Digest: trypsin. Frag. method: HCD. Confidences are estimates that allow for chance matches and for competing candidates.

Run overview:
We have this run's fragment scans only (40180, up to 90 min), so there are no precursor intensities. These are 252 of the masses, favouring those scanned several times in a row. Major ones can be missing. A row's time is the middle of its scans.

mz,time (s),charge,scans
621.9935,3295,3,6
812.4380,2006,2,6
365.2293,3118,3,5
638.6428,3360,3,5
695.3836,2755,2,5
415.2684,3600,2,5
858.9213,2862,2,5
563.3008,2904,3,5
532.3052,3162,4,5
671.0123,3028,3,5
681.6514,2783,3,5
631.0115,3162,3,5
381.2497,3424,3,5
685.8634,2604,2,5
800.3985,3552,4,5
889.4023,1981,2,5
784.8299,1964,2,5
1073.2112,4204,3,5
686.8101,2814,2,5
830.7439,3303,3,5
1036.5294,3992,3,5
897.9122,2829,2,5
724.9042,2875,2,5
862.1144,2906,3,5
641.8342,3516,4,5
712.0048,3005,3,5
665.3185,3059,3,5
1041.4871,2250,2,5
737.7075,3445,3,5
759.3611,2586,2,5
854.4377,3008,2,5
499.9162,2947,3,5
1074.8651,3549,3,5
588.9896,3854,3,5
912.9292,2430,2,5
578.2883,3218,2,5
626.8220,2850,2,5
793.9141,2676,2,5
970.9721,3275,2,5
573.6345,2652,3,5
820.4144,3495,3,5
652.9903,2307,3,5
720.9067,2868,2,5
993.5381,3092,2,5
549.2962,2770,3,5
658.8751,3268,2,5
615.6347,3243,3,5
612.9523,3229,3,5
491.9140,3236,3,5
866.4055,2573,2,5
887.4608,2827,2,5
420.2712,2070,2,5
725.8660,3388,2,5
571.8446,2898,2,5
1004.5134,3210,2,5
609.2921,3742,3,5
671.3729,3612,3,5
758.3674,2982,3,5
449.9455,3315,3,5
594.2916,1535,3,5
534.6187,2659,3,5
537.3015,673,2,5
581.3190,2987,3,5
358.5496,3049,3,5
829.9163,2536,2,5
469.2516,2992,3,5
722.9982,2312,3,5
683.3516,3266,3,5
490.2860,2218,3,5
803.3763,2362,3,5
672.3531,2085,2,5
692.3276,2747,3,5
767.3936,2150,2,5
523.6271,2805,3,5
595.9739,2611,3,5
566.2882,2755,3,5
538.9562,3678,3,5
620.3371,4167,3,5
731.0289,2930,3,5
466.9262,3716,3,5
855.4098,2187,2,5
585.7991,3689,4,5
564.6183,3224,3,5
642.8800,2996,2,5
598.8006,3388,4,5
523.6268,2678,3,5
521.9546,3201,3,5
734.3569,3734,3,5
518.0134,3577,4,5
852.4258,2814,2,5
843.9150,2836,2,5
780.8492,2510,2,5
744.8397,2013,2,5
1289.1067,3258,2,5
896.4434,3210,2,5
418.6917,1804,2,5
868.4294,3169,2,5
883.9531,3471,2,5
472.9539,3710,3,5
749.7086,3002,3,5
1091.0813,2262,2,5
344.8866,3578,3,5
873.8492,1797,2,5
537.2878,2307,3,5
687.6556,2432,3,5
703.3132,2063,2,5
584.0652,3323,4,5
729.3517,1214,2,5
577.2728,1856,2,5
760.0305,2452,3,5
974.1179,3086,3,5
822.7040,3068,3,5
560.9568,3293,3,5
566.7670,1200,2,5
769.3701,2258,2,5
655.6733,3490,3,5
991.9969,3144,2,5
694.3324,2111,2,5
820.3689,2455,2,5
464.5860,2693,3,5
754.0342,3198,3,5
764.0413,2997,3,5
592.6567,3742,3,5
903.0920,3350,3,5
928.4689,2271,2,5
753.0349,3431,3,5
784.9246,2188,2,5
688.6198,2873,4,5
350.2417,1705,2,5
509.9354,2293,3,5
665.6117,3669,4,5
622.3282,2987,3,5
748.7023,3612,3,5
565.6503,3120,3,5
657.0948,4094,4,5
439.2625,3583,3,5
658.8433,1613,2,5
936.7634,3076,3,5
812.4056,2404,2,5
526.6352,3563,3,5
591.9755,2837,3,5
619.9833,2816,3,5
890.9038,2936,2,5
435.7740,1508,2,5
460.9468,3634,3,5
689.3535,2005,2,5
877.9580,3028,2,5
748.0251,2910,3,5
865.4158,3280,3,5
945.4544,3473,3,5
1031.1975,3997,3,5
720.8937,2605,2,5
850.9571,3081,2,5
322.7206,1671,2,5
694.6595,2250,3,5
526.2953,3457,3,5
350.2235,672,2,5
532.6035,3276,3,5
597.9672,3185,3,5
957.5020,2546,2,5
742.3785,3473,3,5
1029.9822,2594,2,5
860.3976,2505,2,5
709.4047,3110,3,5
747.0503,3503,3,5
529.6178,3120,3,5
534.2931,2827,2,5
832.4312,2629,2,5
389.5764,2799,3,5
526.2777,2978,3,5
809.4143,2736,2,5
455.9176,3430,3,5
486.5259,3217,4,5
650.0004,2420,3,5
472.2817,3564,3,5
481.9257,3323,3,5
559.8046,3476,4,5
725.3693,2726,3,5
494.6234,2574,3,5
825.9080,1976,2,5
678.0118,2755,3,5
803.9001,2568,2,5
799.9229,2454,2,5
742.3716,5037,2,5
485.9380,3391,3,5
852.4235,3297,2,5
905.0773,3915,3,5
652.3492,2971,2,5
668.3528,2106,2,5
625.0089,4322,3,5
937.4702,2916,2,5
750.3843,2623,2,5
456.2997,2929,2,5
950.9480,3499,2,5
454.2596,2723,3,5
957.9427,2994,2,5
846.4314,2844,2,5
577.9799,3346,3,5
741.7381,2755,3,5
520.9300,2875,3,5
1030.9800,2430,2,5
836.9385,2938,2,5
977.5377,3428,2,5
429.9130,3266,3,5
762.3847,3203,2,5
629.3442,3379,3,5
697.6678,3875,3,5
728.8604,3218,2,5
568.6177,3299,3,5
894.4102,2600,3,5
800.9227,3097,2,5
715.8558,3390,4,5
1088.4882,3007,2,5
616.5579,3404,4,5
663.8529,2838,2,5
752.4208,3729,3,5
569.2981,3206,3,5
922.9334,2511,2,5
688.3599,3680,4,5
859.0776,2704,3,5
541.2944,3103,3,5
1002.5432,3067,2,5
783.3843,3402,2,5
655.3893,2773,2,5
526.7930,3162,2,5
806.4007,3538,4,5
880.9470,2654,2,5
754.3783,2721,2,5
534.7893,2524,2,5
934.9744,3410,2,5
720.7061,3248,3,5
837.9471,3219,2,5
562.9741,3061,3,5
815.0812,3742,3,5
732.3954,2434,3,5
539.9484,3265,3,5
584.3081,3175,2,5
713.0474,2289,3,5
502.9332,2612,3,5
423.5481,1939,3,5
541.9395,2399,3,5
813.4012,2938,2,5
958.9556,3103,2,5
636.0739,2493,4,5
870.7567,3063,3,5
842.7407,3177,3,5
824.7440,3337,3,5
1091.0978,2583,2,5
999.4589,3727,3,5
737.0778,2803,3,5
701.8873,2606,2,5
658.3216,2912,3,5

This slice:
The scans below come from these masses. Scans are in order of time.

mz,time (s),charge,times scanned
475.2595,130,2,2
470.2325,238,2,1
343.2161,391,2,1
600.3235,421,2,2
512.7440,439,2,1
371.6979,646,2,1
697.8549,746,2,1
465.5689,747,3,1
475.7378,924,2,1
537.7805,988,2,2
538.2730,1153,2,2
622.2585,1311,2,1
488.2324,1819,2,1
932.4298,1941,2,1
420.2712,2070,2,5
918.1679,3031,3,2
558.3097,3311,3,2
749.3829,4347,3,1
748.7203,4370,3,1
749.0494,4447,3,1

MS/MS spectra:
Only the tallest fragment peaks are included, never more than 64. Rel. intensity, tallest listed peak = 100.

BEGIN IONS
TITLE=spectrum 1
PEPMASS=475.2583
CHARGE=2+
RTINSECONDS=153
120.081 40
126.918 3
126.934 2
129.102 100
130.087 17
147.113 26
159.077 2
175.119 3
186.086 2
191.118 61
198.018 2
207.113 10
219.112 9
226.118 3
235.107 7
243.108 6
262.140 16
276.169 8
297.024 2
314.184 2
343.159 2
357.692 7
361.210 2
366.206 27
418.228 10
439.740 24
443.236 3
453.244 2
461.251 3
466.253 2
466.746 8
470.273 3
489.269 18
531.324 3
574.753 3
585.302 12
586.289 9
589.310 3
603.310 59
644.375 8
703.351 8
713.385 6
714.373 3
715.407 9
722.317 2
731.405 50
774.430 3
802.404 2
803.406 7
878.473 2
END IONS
Best hit: AFKNAGVDK (very high, 99%)
Identified fragments: y1 = 147.113; y2 = 262.140; y3 = 361.210; y4 = 418.228; y5 = 489.269; y6 = 603.310; y7 = 731.405; y7 2+ = 366.206; y8 = 878.473; y8 2+ = 439.740; b2 = 219.112; b4 = 461.251; b6 = 589.310; b8 = 803.406; y1-H2O = 129.102; y1-NH3 = 130.087; y6-H2O = 585.302; y6-NH3 = 586.289; y7-NH3 = 714.373; y7-NH3 2+ = 357.692; b4-H2O = 443.236; a2 = 191.118; precursor-H2O 2+ = 466.253; precursor-NH3 2+ = 466.746; internal NA = 186.086; internal NAG = 243.108; internal FK = 276.169; internal KNA = 314.184; internal AGVD = 343.159; Imm-F = 120.081

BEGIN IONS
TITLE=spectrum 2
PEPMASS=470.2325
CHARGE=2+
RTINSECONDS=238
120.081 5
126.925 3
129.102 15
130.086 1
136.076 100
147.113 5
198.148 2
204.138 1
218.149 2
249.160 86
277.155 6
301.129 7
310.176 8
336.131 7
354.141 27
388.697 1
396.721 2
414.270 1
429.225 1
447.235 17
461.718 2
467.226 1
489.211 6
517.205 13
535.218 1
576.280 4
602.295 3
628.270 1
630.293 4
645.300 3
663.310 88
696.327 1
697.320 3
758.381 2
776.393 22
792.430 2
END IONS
Best hit: YISEHYK (very high, 99%)
Identified fragments: y1 = 147.113; y2 = 310.176; y3 = 447.235; y4 = 576.280; y5 = 663.310; y6 = 776.393; y6 2+ = 388.697; b2 = 277.155; b5 = 630.293; y1-H2O = 129.102; y1-NH3 = 130.086; y3-H2O = 429.225; y5-H2O = 645.300; y6-H2O = 758.381; a2 = 249.160; a5 = 602.295; precursor-NH3 2+ = 461.718; internal HY = 301.129; internal SEH-H2O = 336.131; internal SEH = 354.141; internal ISEH = 467.226; internal SEHY = 517.205; Imm-Y = 136.076

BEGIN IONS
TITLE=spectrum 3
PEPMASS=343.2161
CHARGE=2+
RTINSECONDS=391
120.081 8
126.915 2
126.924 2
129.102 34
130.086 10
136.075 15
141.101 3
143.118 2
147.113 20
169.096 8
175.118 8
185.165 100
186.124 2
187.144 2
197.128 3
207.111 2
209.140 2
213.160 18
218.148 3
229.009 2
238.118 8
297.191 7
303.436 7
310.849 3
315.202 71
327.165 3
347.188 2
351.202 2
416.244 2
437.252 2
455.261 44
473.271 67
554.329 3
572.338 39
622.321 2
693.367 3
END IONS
Best hit: LVGTPAK (very high, 98%)
Identified fragments: y1 = 147.113; y2 = 218.148; y3 = 315.202; y4 = 416.244; y5 = 473.271; y6 = 572.338; b2 = 213.160; y1-H2O = 129.102; y1-NH3 = 130.086; y3-H2O = 297.191; y5-H2O = 455.261; y6-H2O = 554.329; a2 = 185.165; internal PA-CO = 141.101; internal PA = 169.096; internal GTPA = 327.165

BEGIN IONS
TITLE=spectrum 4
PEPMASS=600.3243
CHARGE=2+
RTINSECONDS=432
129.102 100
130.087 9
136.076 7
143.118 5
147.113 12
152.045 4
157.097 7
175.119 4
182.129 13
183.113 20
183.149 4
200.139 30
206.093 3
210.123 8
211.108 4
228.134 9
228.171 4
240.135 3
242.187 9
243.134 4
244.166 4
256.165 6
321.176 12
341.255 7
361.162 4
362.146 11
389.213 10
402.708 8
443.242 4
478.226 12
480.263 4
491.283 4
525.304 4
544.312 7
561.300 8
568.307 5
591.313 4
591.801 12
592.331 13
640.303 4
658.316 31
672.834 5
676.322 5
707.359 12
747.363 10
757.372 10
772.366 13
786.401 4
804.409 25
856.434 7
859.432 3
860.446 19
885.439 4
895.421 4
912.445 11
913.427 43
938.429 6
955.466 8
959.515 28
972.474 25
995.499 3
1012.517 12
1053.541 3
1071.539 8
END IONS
Best hit: KVSLNPGDGGGAK (very high, 99%)
Identified fragments: y1 = 147.113; y5 = 389.213; y8 = 658.316; y9 = 772.366; y10 = 885.439; y11 = 972.474; y12 = 1071.539; b2 = 228.171; b12 = 1053.541; y1-H2O = 129.102; y1-NH3 = 130.087; y2-H2O = 200.139; y8-H2O = 640.303; y11-NH3 2+ = 478.226; b5-NH3 = 525.304; precursor-H2O 2+ = 591.313; precursor-NH3 2+ = 591.801

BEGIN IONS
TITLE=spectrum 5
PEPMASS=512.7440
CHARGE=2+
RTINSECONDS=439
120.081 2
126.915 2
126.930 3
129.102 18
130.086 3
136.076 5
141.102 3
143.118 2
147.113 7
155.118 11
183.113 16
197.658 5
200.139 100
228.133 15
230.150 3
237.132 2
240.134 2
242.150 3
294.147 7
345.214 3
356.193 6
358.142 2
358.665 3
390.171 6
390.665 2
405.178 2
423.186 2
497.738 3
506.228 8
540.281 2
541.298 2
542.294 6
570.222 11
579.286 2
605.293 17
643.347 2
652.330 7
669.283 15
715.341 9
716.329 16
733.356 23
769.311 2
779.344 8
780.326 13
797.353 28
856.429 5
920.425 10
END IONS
Best hit: NIQVM(ox)EM(ox)K (very high, 99%)
Identified fragments: y1 = 147.113; y2 = 294.147; y3 = 423.186; y4 = 570.222; y5 = 669.283; y6 = 797.353; b2 = 228.133; b3 = 356.193; y1-H2O = 129.102; y1-NH3 = 130.086; y2-CH4SO = 230.150; y3-H2O = 405.178; y4-CH4SO = 506.228; y5-CH4SO = 605.293; y6-CH4SO = 733.356; y6-H2O = 779.344; y6-NH3 = 780.326; y6-H2O 2+ = 390.171; y6-NH3 2+ = 390.665; a2 = 200.139; internal IQ = 242.150

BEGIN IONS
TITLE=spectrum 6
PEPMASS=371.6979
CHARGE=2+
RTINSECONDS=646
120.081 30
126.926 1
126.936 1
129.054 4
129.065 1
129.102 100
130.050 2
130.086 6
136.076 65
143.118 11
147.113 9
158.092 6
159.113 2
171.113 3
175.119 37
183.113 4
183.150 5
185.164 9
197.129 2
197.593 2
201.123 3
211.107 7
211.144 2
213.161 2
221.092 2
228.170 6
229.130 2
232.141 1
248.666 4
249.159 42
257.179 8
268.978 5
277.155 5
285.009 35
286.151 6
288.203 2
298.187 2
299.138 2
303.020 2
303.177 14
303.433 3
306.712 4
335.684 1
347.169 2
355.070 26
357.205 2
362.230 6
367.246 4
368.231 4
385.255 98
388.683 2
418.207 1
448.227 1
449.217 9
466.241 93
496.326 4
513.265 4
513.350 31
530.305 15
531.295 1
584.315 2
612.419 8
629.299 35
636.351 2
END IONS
Best hit: none found

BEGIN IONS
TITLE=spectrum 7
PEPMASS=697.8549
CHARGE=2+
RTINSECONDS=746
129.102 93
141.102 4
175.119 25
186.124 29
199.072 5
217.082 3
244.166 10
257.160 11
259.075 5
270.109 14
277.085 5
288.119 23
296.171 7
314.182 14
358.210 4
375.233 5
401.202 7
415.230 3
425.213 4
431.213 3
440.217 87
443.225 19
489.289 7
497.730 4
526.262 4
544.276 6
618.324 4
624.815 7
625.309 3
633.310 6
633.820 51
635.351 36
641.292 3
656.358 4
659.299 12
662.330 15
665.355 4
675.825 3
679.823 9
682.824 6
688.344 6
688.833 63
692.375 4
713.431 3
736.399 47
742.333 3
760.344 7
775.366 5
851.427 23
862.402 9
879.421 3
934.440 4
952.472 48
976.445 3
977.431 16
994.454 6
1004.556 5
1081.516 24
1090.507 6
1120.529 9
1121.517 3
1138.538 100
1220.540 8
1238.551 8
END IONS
Best hit: AGKGETDTPYSLR (high, 90%)
Identified fragments: y1 = 175.119; y3 = 375.233; y5 = 635.351; y6 = 736.399; y7 = 851.427; y8 = 952.472; y9 = 1081.516; y10 = 1138.538; y11 2+ = 633.820; y12 2+ = 662.330; b3 = 257.160; b4 = 314.182; b5 = 443.225; b6 = 544.276; b7 = 659.299; b8 = 760.344; y3-NH3 = 358.210; y5-NH3 = 618.324; y10-H2O = 1120.529; y10-NH3 = 1121.517; y11-H2O 2+ = 624.815; y11-NH3 2+ = 625.309; b4-H2O = 296.171; b5-H2O = 425.213; b6-H2O = 526.262; b7-H2O = 641.292; b8-H2O = 742.333; a5 = 415.230; internal GK = 186.124; internal TD-H2O = 199.072; internal TD = 217.082; internal GET-H2O = 270.109; internal GET = 288.119

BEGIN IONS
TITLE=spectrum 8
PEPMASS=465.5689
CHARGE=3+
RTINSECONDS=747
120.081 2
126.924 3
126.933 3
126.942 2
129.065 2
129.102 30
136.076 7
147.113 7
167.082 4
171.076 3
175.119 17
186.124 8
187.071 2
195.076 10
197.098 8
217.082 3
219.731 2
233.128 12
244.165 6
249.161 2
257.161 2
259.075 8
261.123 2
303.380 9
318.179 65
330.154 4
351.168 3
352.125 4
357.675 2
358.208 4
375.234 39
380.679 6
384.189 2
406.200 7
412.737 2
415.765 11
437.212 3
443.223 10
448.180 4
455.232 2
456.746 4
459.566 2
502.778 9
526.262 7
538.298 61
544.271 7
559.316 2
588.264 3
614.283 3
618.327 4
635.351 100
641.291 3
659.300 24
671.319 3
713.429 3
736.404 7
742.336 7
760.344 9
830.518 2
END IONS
Same neutral mass as scan 7, at another charge and at about the same time. The peaks in common include scan 7's b5, b6, b7, b8, y1, y3, y5 and y6.
Best hit: AGKGETDTPYSLR (very high, 99%)
Identified fragments: y1 = 175.119; y3 = 375.234; y4 = 538.298; y5 = 635.351; y5 2+ = 318.179; y6 = 736.404; b2 = 129.065; b3 = 257.161; b5 = 443.223; b6 = 544.271; b7 = 659.300; b7 2+ = 330.154; b8 = 760.344; b8 2+ = 380.679; y3-NH3 = 358.208; y5-NH3 = 618.327; b6-H2O = 526.262; b7-H2O = 641.291; b8-H2O = 742.336; precursor-H2O 3+ = 459.566; internal GK = 186.124; internal GE = 187.071; internal TD = 217.082; internal PY-CO = 233.128; internal PY = 261.123; Imm-Y = 136.076

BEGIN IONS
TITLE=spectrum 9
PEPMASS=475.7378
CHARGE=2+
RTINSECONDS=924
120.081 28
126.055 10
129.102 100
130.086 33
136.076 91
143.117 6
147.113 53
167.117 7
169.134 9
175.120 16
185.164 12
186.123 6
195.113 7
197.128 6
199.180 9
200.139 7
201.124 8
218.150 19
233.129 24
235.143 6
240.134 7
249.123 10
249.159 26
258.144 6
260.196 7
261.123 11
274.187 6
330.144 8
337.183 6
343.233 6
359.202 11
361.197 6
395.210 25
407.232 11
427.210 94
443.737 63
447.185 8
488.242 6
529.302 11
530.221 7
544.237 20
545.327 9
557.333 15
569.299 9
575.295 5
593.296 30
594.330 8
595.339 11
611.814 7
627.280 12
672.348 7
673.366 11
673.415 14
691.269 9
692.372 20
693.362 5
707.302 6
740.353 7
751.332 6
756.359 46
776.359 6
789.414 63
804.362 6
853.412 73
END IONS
Best hit: PPYADM(ox)IK (very high, 99%)
Identified fragments: y1 = 147.113; y2 = 260.196; y3 = 407.232; y5 = 593.296; y6 = 756.359; y7 = 853.412; y7 2+ = 427.210; b2 = 195.113; b5 = 544.237; b6 = 691.269; b7 = 804.362; y1-H2O = 129.102; y1-NH3 = 130.086; y3-CH4SO = 343.233; y7-CH4SO = 789.414; y7-CH4SO 2+ = 395.210; b6-CH4SO = 627.280; a2 = 167.117; a7 = 776.359; precursor-CH4SO 2+ = 443.737; internal PY-CO = 233.129; internal PY = 261.123; internal PYAD = 447.185; internal PYADM(ox)I = 707.302; Imm-Y = 136.076

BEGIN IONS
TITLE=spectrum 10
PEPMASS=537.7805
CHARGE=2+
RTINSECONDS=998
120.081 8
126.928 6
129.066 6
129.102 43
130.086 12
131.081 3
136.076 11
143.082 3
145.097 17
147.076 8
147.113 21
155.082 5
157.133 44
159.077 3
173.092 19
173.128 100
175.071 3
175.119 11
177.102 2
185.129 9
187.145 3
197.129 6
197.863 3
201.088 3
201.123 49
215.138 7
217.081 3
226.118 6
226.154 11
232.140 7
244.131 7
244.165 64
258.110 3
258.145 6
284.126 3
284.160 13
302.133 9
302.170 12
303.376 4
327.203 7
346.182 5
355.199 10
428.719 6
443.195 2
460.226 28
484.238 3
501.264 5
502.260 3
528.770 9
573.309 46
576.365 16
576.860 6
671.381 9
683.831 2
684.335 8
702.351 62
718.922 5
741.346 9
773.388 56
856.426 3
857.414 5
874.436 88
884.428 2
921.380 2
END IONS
Best hit: SLTAEINNGR (very high, 99%)
Identified fragments: y1 = 175.119; y2 = 232.140; y3 = 346.182; y4 = 460.226; y5 = 573.309; y6 = 702.351; y7 = 773.388; y8 = 874.436; b2 = 201.123; b3 = 302.170; y4-NH3 = 443.195; y6-H2O = 684.335; y8-H2O = 856.426; y8-NH3 = 857.414; y8-H2O 2+ = 428.719; b3-H2O = 284.160; b4-H2O = 355.199; b5-H2O = 484.238; a2 = 173.128; precursor-H2O 2+ = 528.770; internal TA-CO = 145.097; internal TA-H2O = 155.082; internal TA = 173.092; internal LT-CO = 187.145; internal LT-H2O = 197.129; internal AE = 201.088; internal LT = 215.138; internal TAE = 302.133

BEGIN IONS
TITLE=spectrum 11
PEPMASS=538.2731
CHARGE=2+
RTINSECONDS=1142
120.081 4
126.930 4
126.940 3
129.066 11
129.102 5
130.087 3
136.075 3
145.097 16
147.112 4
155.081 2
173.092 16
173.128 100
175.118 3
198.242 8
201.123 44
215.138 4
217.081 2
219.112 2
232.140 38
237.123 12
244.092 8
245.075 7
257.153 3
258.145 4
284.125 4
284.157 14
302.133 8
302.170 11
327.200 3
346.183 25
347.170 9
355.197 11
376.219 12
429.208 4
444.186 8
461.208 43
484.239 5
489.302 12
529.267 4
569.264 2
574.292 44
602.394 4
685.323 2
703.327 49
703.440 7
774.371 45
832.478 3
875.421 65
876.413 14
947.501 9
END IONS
Relative to scan 10, this peptide measures about 0.99 Da heavier. Recurring here: that scan's b2, b3, y1 and y2. Shifted by that mass: that scan's y3 to 347.170, y4 to 461.208, y5 to 574.292, y7 to 774.371, y8 to 875.421.
Best hit: SLTAEINN(deam)GR (high, 90%); alternatively SLTAEIN(deam)NGR (very low, 5%)
These differ only in where the modification sits.
Identified fragments (first sequence): y1 = 175.118; y2 = 232.140; y3 = 347.170; y4 = 461.208; y5 = 574.292; y7 = 774.371; y8 = 875.421; b2 = 201.123; b3 = 302.170; y4-NH3 = 444.186; y6-H2O = 685.323; y8-H2O 2+ = 429.208; b3-H2O = 284.157; b4-H2O = 355.197; b5-H2O = 484.239; a2 = 173.128; precursor-H2O 2+ = 529.267; internal TA-CO = 145.097; internal TA-H2O = 155.081; internal TA = 173.092; internal LT = 215.138; internal TAE-H2O = 284.125; internal TAE = 302.133

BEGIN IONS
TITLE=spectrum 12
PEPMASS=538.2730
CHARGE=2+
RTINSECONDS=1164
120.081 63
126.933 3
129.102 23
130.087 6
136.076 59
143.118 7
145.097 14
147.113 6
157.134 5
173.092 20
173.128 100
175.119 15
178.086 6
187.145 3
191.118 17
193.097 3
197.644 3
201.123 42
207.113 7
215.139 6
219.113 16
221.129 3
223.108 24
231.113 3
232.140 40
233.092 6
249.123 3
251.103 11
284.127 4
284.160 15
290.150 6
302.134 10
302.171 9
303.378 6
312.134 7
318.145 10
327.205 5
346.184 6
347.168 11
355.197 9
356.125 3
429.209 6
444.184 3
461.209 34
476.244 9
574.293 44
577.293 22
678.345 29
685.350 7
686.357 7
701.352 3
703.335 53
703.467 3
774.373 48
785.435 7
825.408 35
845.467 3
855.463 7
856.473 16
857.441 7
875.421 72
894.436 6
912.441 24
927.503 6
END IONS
Same precursor as scan 11 and at about the same time. The peaks in common include that scan's b3, y1, y2, y3, y4, y5, y7 and y8.
Best hit: SLTAEINN(deam)GR (high, 95%)
Identified fragments: y1 = 175.119; y2 = 232.140; y3 = 347.168; y4 = 461.209; y5 = 574.293; y6 = 703.335; y7 = 774.373; y8 = 875.421; b2 = 201.123; b3 = 302.171; y4-NH3 = 444.184; y8-H2O 2+ = 429.209; b3-H2O = 284.160; b4-H2O = 355.197; a2 = 173.128; internal TA-CO = 145.097; internal TA = 173.092; internal LT-CO = 187.145; internal LT = 215.139; internal TAE = 302.134

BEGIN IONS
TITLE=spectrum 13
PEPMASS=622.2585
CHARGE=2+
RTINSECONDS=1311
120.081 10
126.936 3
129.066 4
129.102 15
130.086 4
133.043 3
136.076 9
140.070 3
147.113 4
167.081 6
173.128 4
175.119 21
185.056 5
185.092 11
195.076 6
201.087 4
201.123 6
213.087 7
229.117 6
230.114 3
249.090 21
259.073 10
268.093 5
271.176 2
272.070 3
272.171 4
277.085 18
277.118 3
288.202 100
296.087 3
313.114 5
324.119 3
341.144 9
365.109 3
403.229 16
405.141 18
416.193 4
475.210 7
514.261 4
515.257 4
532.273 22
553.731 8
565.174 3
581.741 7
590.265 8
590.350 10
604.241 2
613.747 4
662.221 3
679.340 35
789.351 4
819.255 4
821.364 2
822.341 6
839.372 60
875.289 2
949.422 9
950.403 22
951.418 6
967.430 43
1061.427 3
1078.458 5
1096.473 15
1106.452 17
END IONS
Best hit: M(ox)EQC(cam)FEDLR (very high, 99%)
Identified fragments: y1 = 175.119; y2 = 288.202; y3 = 403.229; y4 = 532.273; y5 = 679.340; y6 = 839.372; y7 = 967.430; y8 = 1096.473; b2 = 277.085; b3 = 405.141; b4 = 565.174; y2-NH3 = 271.176; y4-H2O = 514.261; y6-H2O = 821.364; y6-NH3 = 822.341; y7-H2O = 949.422; y7-NH3 = 950.403; y7-H2O 2+ = 475.210; y8-H2O = 1078.458; b2-CH4SO = 213.087; b2-H2O = 259.073; b3-CH4SO = 341.144; a2 = 249.090; precursor-NH3 2+ = 613.747; internal DL-CO = 201.123; internal DL = 229.117; internal FE = 277.118; Imm-F = 120.081; Imm-C(cam) = 133.043

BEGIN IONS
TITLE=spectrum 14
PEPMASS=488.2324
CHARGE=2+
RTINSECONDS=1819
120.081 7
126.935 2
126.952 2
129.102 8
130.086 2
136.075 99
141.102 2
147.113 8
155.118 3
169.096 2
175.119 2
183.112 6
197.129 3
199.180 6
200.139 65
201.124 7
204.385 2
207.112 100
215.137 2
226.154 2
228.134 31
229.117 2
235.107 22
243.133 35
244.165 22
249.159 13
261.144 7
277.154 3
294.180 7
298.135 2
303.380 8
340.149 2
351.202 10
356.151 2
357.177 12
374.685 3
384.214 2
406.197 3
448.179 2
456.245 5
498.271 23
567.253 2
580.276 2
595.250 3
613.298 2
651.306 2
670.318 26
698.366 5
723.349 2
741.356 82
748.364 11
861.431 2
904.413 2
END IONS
Best hit: AYAGDFGFK (very high, 99%)
Identified fragments: y1 = 147.113; y2 = 294.180; y3 = 351.202; y4 = 498.271; y5 = 613.298; y6 = 670.318; y7 = 741.356; y8 = 904.413; b2 = 235.107; y1-H2O = 129.102; y1-NH3 = 130.086; y2-NH3 = 277.154; y7-H2O = 723.349; a2 = 207.112; Imm-F = 120.081; Imm-Y = 136.075

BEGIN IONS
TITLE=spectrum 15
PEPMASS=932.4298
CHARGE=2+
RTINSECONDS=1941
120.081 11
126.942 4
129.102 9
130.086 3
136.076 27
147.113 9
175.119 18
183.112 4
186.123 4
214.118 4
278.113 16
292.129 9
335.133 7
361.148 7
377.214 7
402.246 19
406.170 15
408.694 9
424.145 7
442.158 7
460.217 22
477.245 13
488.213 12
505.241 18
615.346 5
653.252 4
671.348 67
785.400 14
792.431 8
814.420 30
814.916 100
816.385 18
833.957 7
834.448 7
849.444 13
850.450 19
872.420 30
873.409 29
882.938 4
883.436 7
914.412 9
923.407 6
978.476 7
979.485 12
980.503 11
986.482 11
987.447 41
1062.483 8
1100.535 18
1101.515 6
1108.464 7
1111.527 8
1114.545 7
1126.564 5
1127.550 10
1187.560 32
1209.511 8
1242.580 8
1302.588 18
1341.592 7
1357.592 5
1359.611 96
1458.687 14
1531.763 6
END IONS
Best hit: AGYNVGDSLDSNPGDNIR (very high, 99%)
Identified fragments: y1 = 175.119; y3 = 402.246; y6 = 671.348; y8 = 872.420; y9 = 987.447; y10 = 1100.535; y11 = 1187.560; y12 = 1302.588; y13 = 1359.611; y14 = 1458.687; b3 = 292.129; b4 = 406.170; b5 = 505.241; y13-H2O = 1341.592; b5-NH3 = 488.213; a5 = 477.245; internal NV-CO = 186.123; internal NV = 214.118; internal YN = 278.113; internal GYN = 335.133; Imm-Y = 136.076

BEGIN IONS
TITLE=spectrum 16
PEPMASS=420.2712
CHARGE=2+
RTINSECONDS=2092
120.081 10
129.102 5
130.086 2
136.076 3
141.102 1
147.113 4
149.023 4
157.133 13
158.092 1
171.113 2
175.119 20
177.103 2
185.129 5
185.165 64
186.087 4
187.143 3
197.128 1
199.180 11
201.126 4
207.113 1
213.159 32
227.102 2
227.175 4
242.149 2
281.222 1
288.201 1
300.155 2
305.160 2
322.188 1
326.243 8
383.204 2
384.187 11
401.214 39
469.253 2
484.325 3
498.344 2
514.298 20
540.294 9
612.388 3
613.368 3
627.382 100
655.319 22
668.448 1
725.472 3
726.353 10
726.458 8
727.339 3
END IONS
Best hit: LVLIPER (moderate, 75%)
Identified fragments: y1 = 175.119; y3 = 401.214; y4 = 514.298; y5 = 627.382; b2 = 213.159; b3 = 326.243; y1-NH3 = 158.092; y3-H2O = 383.204; y3-NH3 = 384.187; a2 = 185.165; internal LI-CO = 199.180; internal PE = 227.102; internal LI = 227.175

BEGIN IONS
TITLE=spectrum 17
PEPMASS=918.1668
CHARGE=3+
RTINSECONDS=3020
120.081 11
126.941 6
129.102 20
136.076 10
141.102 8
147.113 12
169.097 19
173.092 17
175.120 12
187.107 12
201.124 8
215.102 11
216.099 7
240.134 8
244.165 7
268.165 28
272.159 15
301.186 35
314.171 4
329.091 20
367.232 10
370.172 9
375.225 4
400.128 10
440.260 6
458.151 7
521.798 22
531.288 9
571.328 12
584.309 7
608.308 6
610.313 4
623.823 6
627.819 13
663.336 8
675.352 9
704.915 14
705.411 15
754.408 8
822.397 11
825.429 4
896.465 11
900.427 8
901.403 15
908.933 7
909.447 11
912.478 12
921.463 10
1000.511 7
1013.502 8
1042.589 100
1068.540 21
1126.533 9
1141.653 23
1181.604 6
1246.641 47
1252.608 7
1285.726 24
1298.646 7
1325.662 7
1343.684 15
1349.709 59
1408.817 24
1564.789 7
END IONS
Best hit: DVVEKNQVTTASAPAVVPSGDKIGVAAK at M+1 (high, 90%)
Identified fragments: y1 = 147.113; y11 = 1042.589; y11 2+ = 521.798; y12 = 1141.653; y12 2+ = 571.328; y15 = 1408.817; y15 2+ = 704.915; b2 = 215.102; b3 = 314.171; b8 = 912.478; b13 = 1343.684; y1-H2O = 129.102; y2-NH3 = 201.124; y3-NH3 = 272.159; b11-H2O 2+ = 584.309; b12-H2O 2+ = 627.819; b13-H2O = 1325.662; b13-H2O 2+ = 663.336; a2 = 187.107; internal APA = 240.134; internal PAV = 268.165; internal PAVV = 367.232; y15 2+ isotope = 705.411

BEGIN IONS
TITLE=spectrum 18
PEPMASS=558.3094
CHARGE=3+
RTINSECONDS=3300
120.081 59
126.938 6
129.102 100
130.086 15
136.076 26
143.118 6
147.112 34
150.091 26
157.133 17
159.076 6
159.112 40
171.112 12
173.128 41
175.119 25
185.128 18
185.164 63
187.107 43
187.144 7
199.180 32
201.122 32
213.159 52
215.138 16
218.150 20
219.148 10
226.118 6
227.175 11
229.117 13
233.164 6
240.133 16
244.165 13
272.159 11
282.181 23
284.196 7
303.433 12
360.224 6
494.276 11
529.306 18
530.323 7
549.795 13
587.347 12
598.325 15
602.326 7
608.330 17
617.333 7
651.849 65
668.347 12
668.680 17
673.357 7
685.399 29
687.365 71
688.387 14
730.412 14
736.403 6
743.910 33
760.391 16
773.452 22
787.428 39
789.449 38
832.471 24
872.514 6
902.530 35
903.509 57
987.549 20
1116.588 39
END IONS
Best hit: VSLASVEDVDKAVAAAK (very high, 99%)
Identified fragments: y1 = 147.112; y2 = 218.150; y4 = 360.224; y6 = 530.323; y8 = 773.452; y9 = 872.514; y10 = 987.549; y10 2+ = 494.276; y11 = 1116.588; y12 2+ = 608.330; y13 2+ = 651.849; y14 2+ = 687.365; y15 2+ = 743.910; y16 2+ = 787.428; b2 = 187.107; y1-H2O = 129.102; y1-NH3 = 130.086; y2-NH3 = 201.122; y3-NH3 = 272.159; y11-H2O 2+ = 549.795; b3-H2O = 282.181; a2 = 159.112

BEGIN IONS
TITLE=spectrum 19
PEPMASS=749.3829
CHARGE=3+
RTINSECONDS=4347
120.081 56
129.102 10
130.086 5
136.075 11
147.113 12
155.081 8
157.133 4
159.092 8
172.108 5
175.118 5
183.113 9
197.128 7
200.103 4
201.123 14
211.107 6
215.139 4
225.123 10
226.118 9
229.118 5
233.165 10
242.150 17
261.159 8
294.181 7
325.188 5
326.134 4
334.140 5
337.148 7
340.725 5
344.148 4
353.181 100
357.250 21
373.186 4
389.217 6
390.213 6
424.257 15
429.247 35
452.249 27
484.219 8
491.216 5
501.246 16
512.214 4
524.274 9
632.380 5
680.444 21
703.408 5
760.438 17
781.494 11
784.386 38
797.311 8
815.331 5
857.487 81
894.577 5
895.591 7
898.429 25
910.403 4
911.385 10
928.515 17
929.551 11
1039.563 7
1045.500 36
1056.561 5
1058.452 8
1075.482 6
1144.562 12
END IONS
Best hit: EVDWNNGIFLQ(deam)APGAFQPLK at M+1 (moderate, 65%); alternatively EVDWNNGIFLQAPGAFQPLK at M+2 (very low, 15%); alternatively EVDWNN(deam)GIFLQAPGAFQPLK at M+1 (very low, 5%)
Deamidation and a 13C precursor both add about 1 Da.
Identified fragments (first sequence): y1 = 147.113; y3 = 357.250; y5 = 632.380; y6 = 703.408; y7 = 760.438; y8 = 857.487; y8 2+ = 429.247; b2 = 229.118; b3 = 344.148; b7 = 815.331; b9 = 1075.482; y1-H2O = 129.102; y1-NH3 = 130.086; b2-H2O = 211.107; b3-H2O = 326.134; b4-H2O = 512.214; b8-H2O = 910.403; b8-NH3 = 911.385; b9-NH3 = 1058.452; a2 = 201.123; internal APG = 226.118; internal FQP = 373.186; internal PGAFQ = 501.246; Imm-F = 120.081; Imm-W = 159.092

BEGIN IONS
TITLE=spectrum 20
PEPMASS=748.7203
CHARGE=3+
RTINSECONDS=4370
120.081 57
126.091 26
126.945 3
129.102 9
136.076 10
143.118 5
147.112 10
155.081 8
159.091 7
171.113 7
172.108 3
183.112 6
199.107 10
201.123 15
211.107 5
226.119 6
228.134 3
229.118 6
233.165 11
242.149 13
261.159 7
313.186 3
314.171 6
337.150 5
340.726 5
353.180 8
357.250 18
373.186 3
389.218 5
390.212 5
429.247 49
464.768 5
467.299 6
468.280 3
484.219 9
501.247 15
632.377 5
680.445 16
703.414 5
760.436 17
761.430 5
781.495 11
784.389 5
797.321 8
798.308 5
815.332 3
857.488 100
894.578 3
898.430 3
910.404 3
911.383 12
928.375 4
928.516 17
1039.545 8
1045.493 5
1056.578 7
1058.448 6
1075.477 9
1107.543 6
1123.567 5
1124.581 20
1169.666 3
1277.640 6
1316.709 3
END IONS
Best hit: EVDWNNGIFLQAPGAFQPLK (very high, 99%)
Identified fragments: y1 = 147.112; y3 = 357.250; y5 = 632.377; y6 = 703.414; y7 = 760.436; y8 = 857.488; y8 2+ = 429.247; y9 = 928.516; y9 2+ = 464.768; y10 = 1056.578; y11 = 1169.666; b2 = 229.118; b7 = 815.332; b9 = 1075.477; y1-H2O = 129.102; y4-H2O = 467.299; y4-NH3 = 468.280; y10-NH3 = 1039.545; b2-H2O = 211.107; b7-H2O = 797.321; b7-NH3 = 798.308; b8-H2O = 910.404; b8-NH3 = 911.383; b9-NH3 = 1058.448; a2 = 201.123; internal GI-CO = 143.118; internal PG = 155.081; internal GI = 171.113; internal QP = 226.119; internal IF-CO = 233.165; internal LQ = 242.149; internal IF = 261.159; internal LQA = 313.186; internal FQP = 373.186; internal FLQ = 389.218; internal PGAFQ = 501.247; Imm-F = 120.081; Imm-W = 159.091

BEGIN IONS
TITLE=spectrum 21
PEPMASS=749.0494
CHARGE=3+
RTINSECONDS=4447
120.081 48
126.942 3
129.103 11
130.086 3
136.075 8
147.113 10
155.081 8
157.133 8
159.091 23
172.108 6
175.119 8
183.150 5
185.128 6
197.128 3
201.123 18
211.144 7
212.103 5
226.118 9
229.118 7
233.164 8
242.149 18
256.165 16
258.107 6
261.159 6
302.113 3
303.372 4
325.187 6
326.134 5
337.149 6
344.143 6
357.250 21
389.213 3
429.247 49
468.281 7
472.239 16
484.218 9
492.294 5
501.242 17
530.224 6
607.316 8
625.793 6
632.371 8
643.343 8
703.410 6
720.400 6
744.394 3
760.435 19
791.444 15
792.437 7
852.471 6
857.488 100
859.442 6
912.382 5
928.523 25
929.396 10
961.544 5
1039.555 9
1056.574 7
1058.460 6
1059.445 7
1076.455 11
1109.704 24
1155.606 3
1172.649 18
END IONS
Compared with scan 20, this peptide measures about 0.99 Da heavier. Recurring here: that scan's y3, y5, y6, y7, y8, y8 2+, y9 and y10. Shifted by that mass: that scan's b9 to 1076.455.
Best hit: EVDWNN(deam)GIFLQAPGAFQPLK (high, 85%); alternatively EVDWN(deam)NGIFLQAPGAFQPLK (very low, 10%)
These differ only in where the modification sits.
Identified fragments (first sequence): y1 = 147.113; y3 = 357.250; y5 = 632.371; y6 = 703.410; y7 = 760.435; y8 = 857.488; y8 2+ = 429.247; y9 = 928.523; y10 = 1056.574; b2 = 229.118; b3 = 344.143; b4 = 530.224; b8 = 929.396; b9 = 1076.455; y1-H2O = 129.103; y1-NH3 = 130.086; y4-NH3 = 468.281; y10-NH3 = 1039.555; b3-H2O = 326.134; b8-NH3 = 912.382; b9-H2O = 1058.460; b9-NH3 = 1059.445; a2 = 201.123; internal PG = 155.081; internal PL-CO = 183.150; internal PL = 211.144; internal QP = 226.118; internal IF-CO = 233.164; internal LQ = 242.149; internal IF = 261.159; internal DW = 302.113; internal PGAFQ = 501.242; Imm-F = 120.081; Imm-W = 159.091

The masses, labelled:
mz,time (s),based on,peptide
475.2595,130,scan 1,AFKNAGVDK
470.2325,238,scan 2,YISEHYK
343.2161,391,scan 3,LVGTPAK
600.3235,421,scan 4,KVSLNPGDGGGAK
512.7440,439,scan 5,NIQVM(ox)EM(ox)K
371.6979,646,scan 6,no label
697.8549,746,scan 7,AGKGETDTPYSLR
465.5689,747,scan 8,AGKGETDTPYSLR
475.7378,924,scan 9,PPYADM(ox)IK
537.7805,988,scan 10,SLTAEINNGR
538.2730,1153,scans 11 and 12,SLTAEINN(deam)GR
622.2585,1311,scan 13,M(ox)EQC(cam)FEDLR
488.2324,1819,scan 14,AYAGDFGFK
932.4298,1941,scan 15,AGYNVGDSLDSNPGDNIR
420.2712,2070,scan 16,LVLIPER (uncertain)
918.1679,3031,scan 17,DVVEKNQVTTASAPAVVPSGDKIGVAAK at M+1
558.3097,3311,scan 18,VSLASVEDVDKAVAAAK
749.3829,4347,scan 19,EVDWNNGIFLQ(deam)APGAFQPLK at M+1 (uncertain)
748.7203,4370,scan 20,EVDWNNGIFLQAPGAFQPLK
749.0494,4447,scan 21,EVDWNN(deam)GIFLQAPGAFQPLK (site uncertain)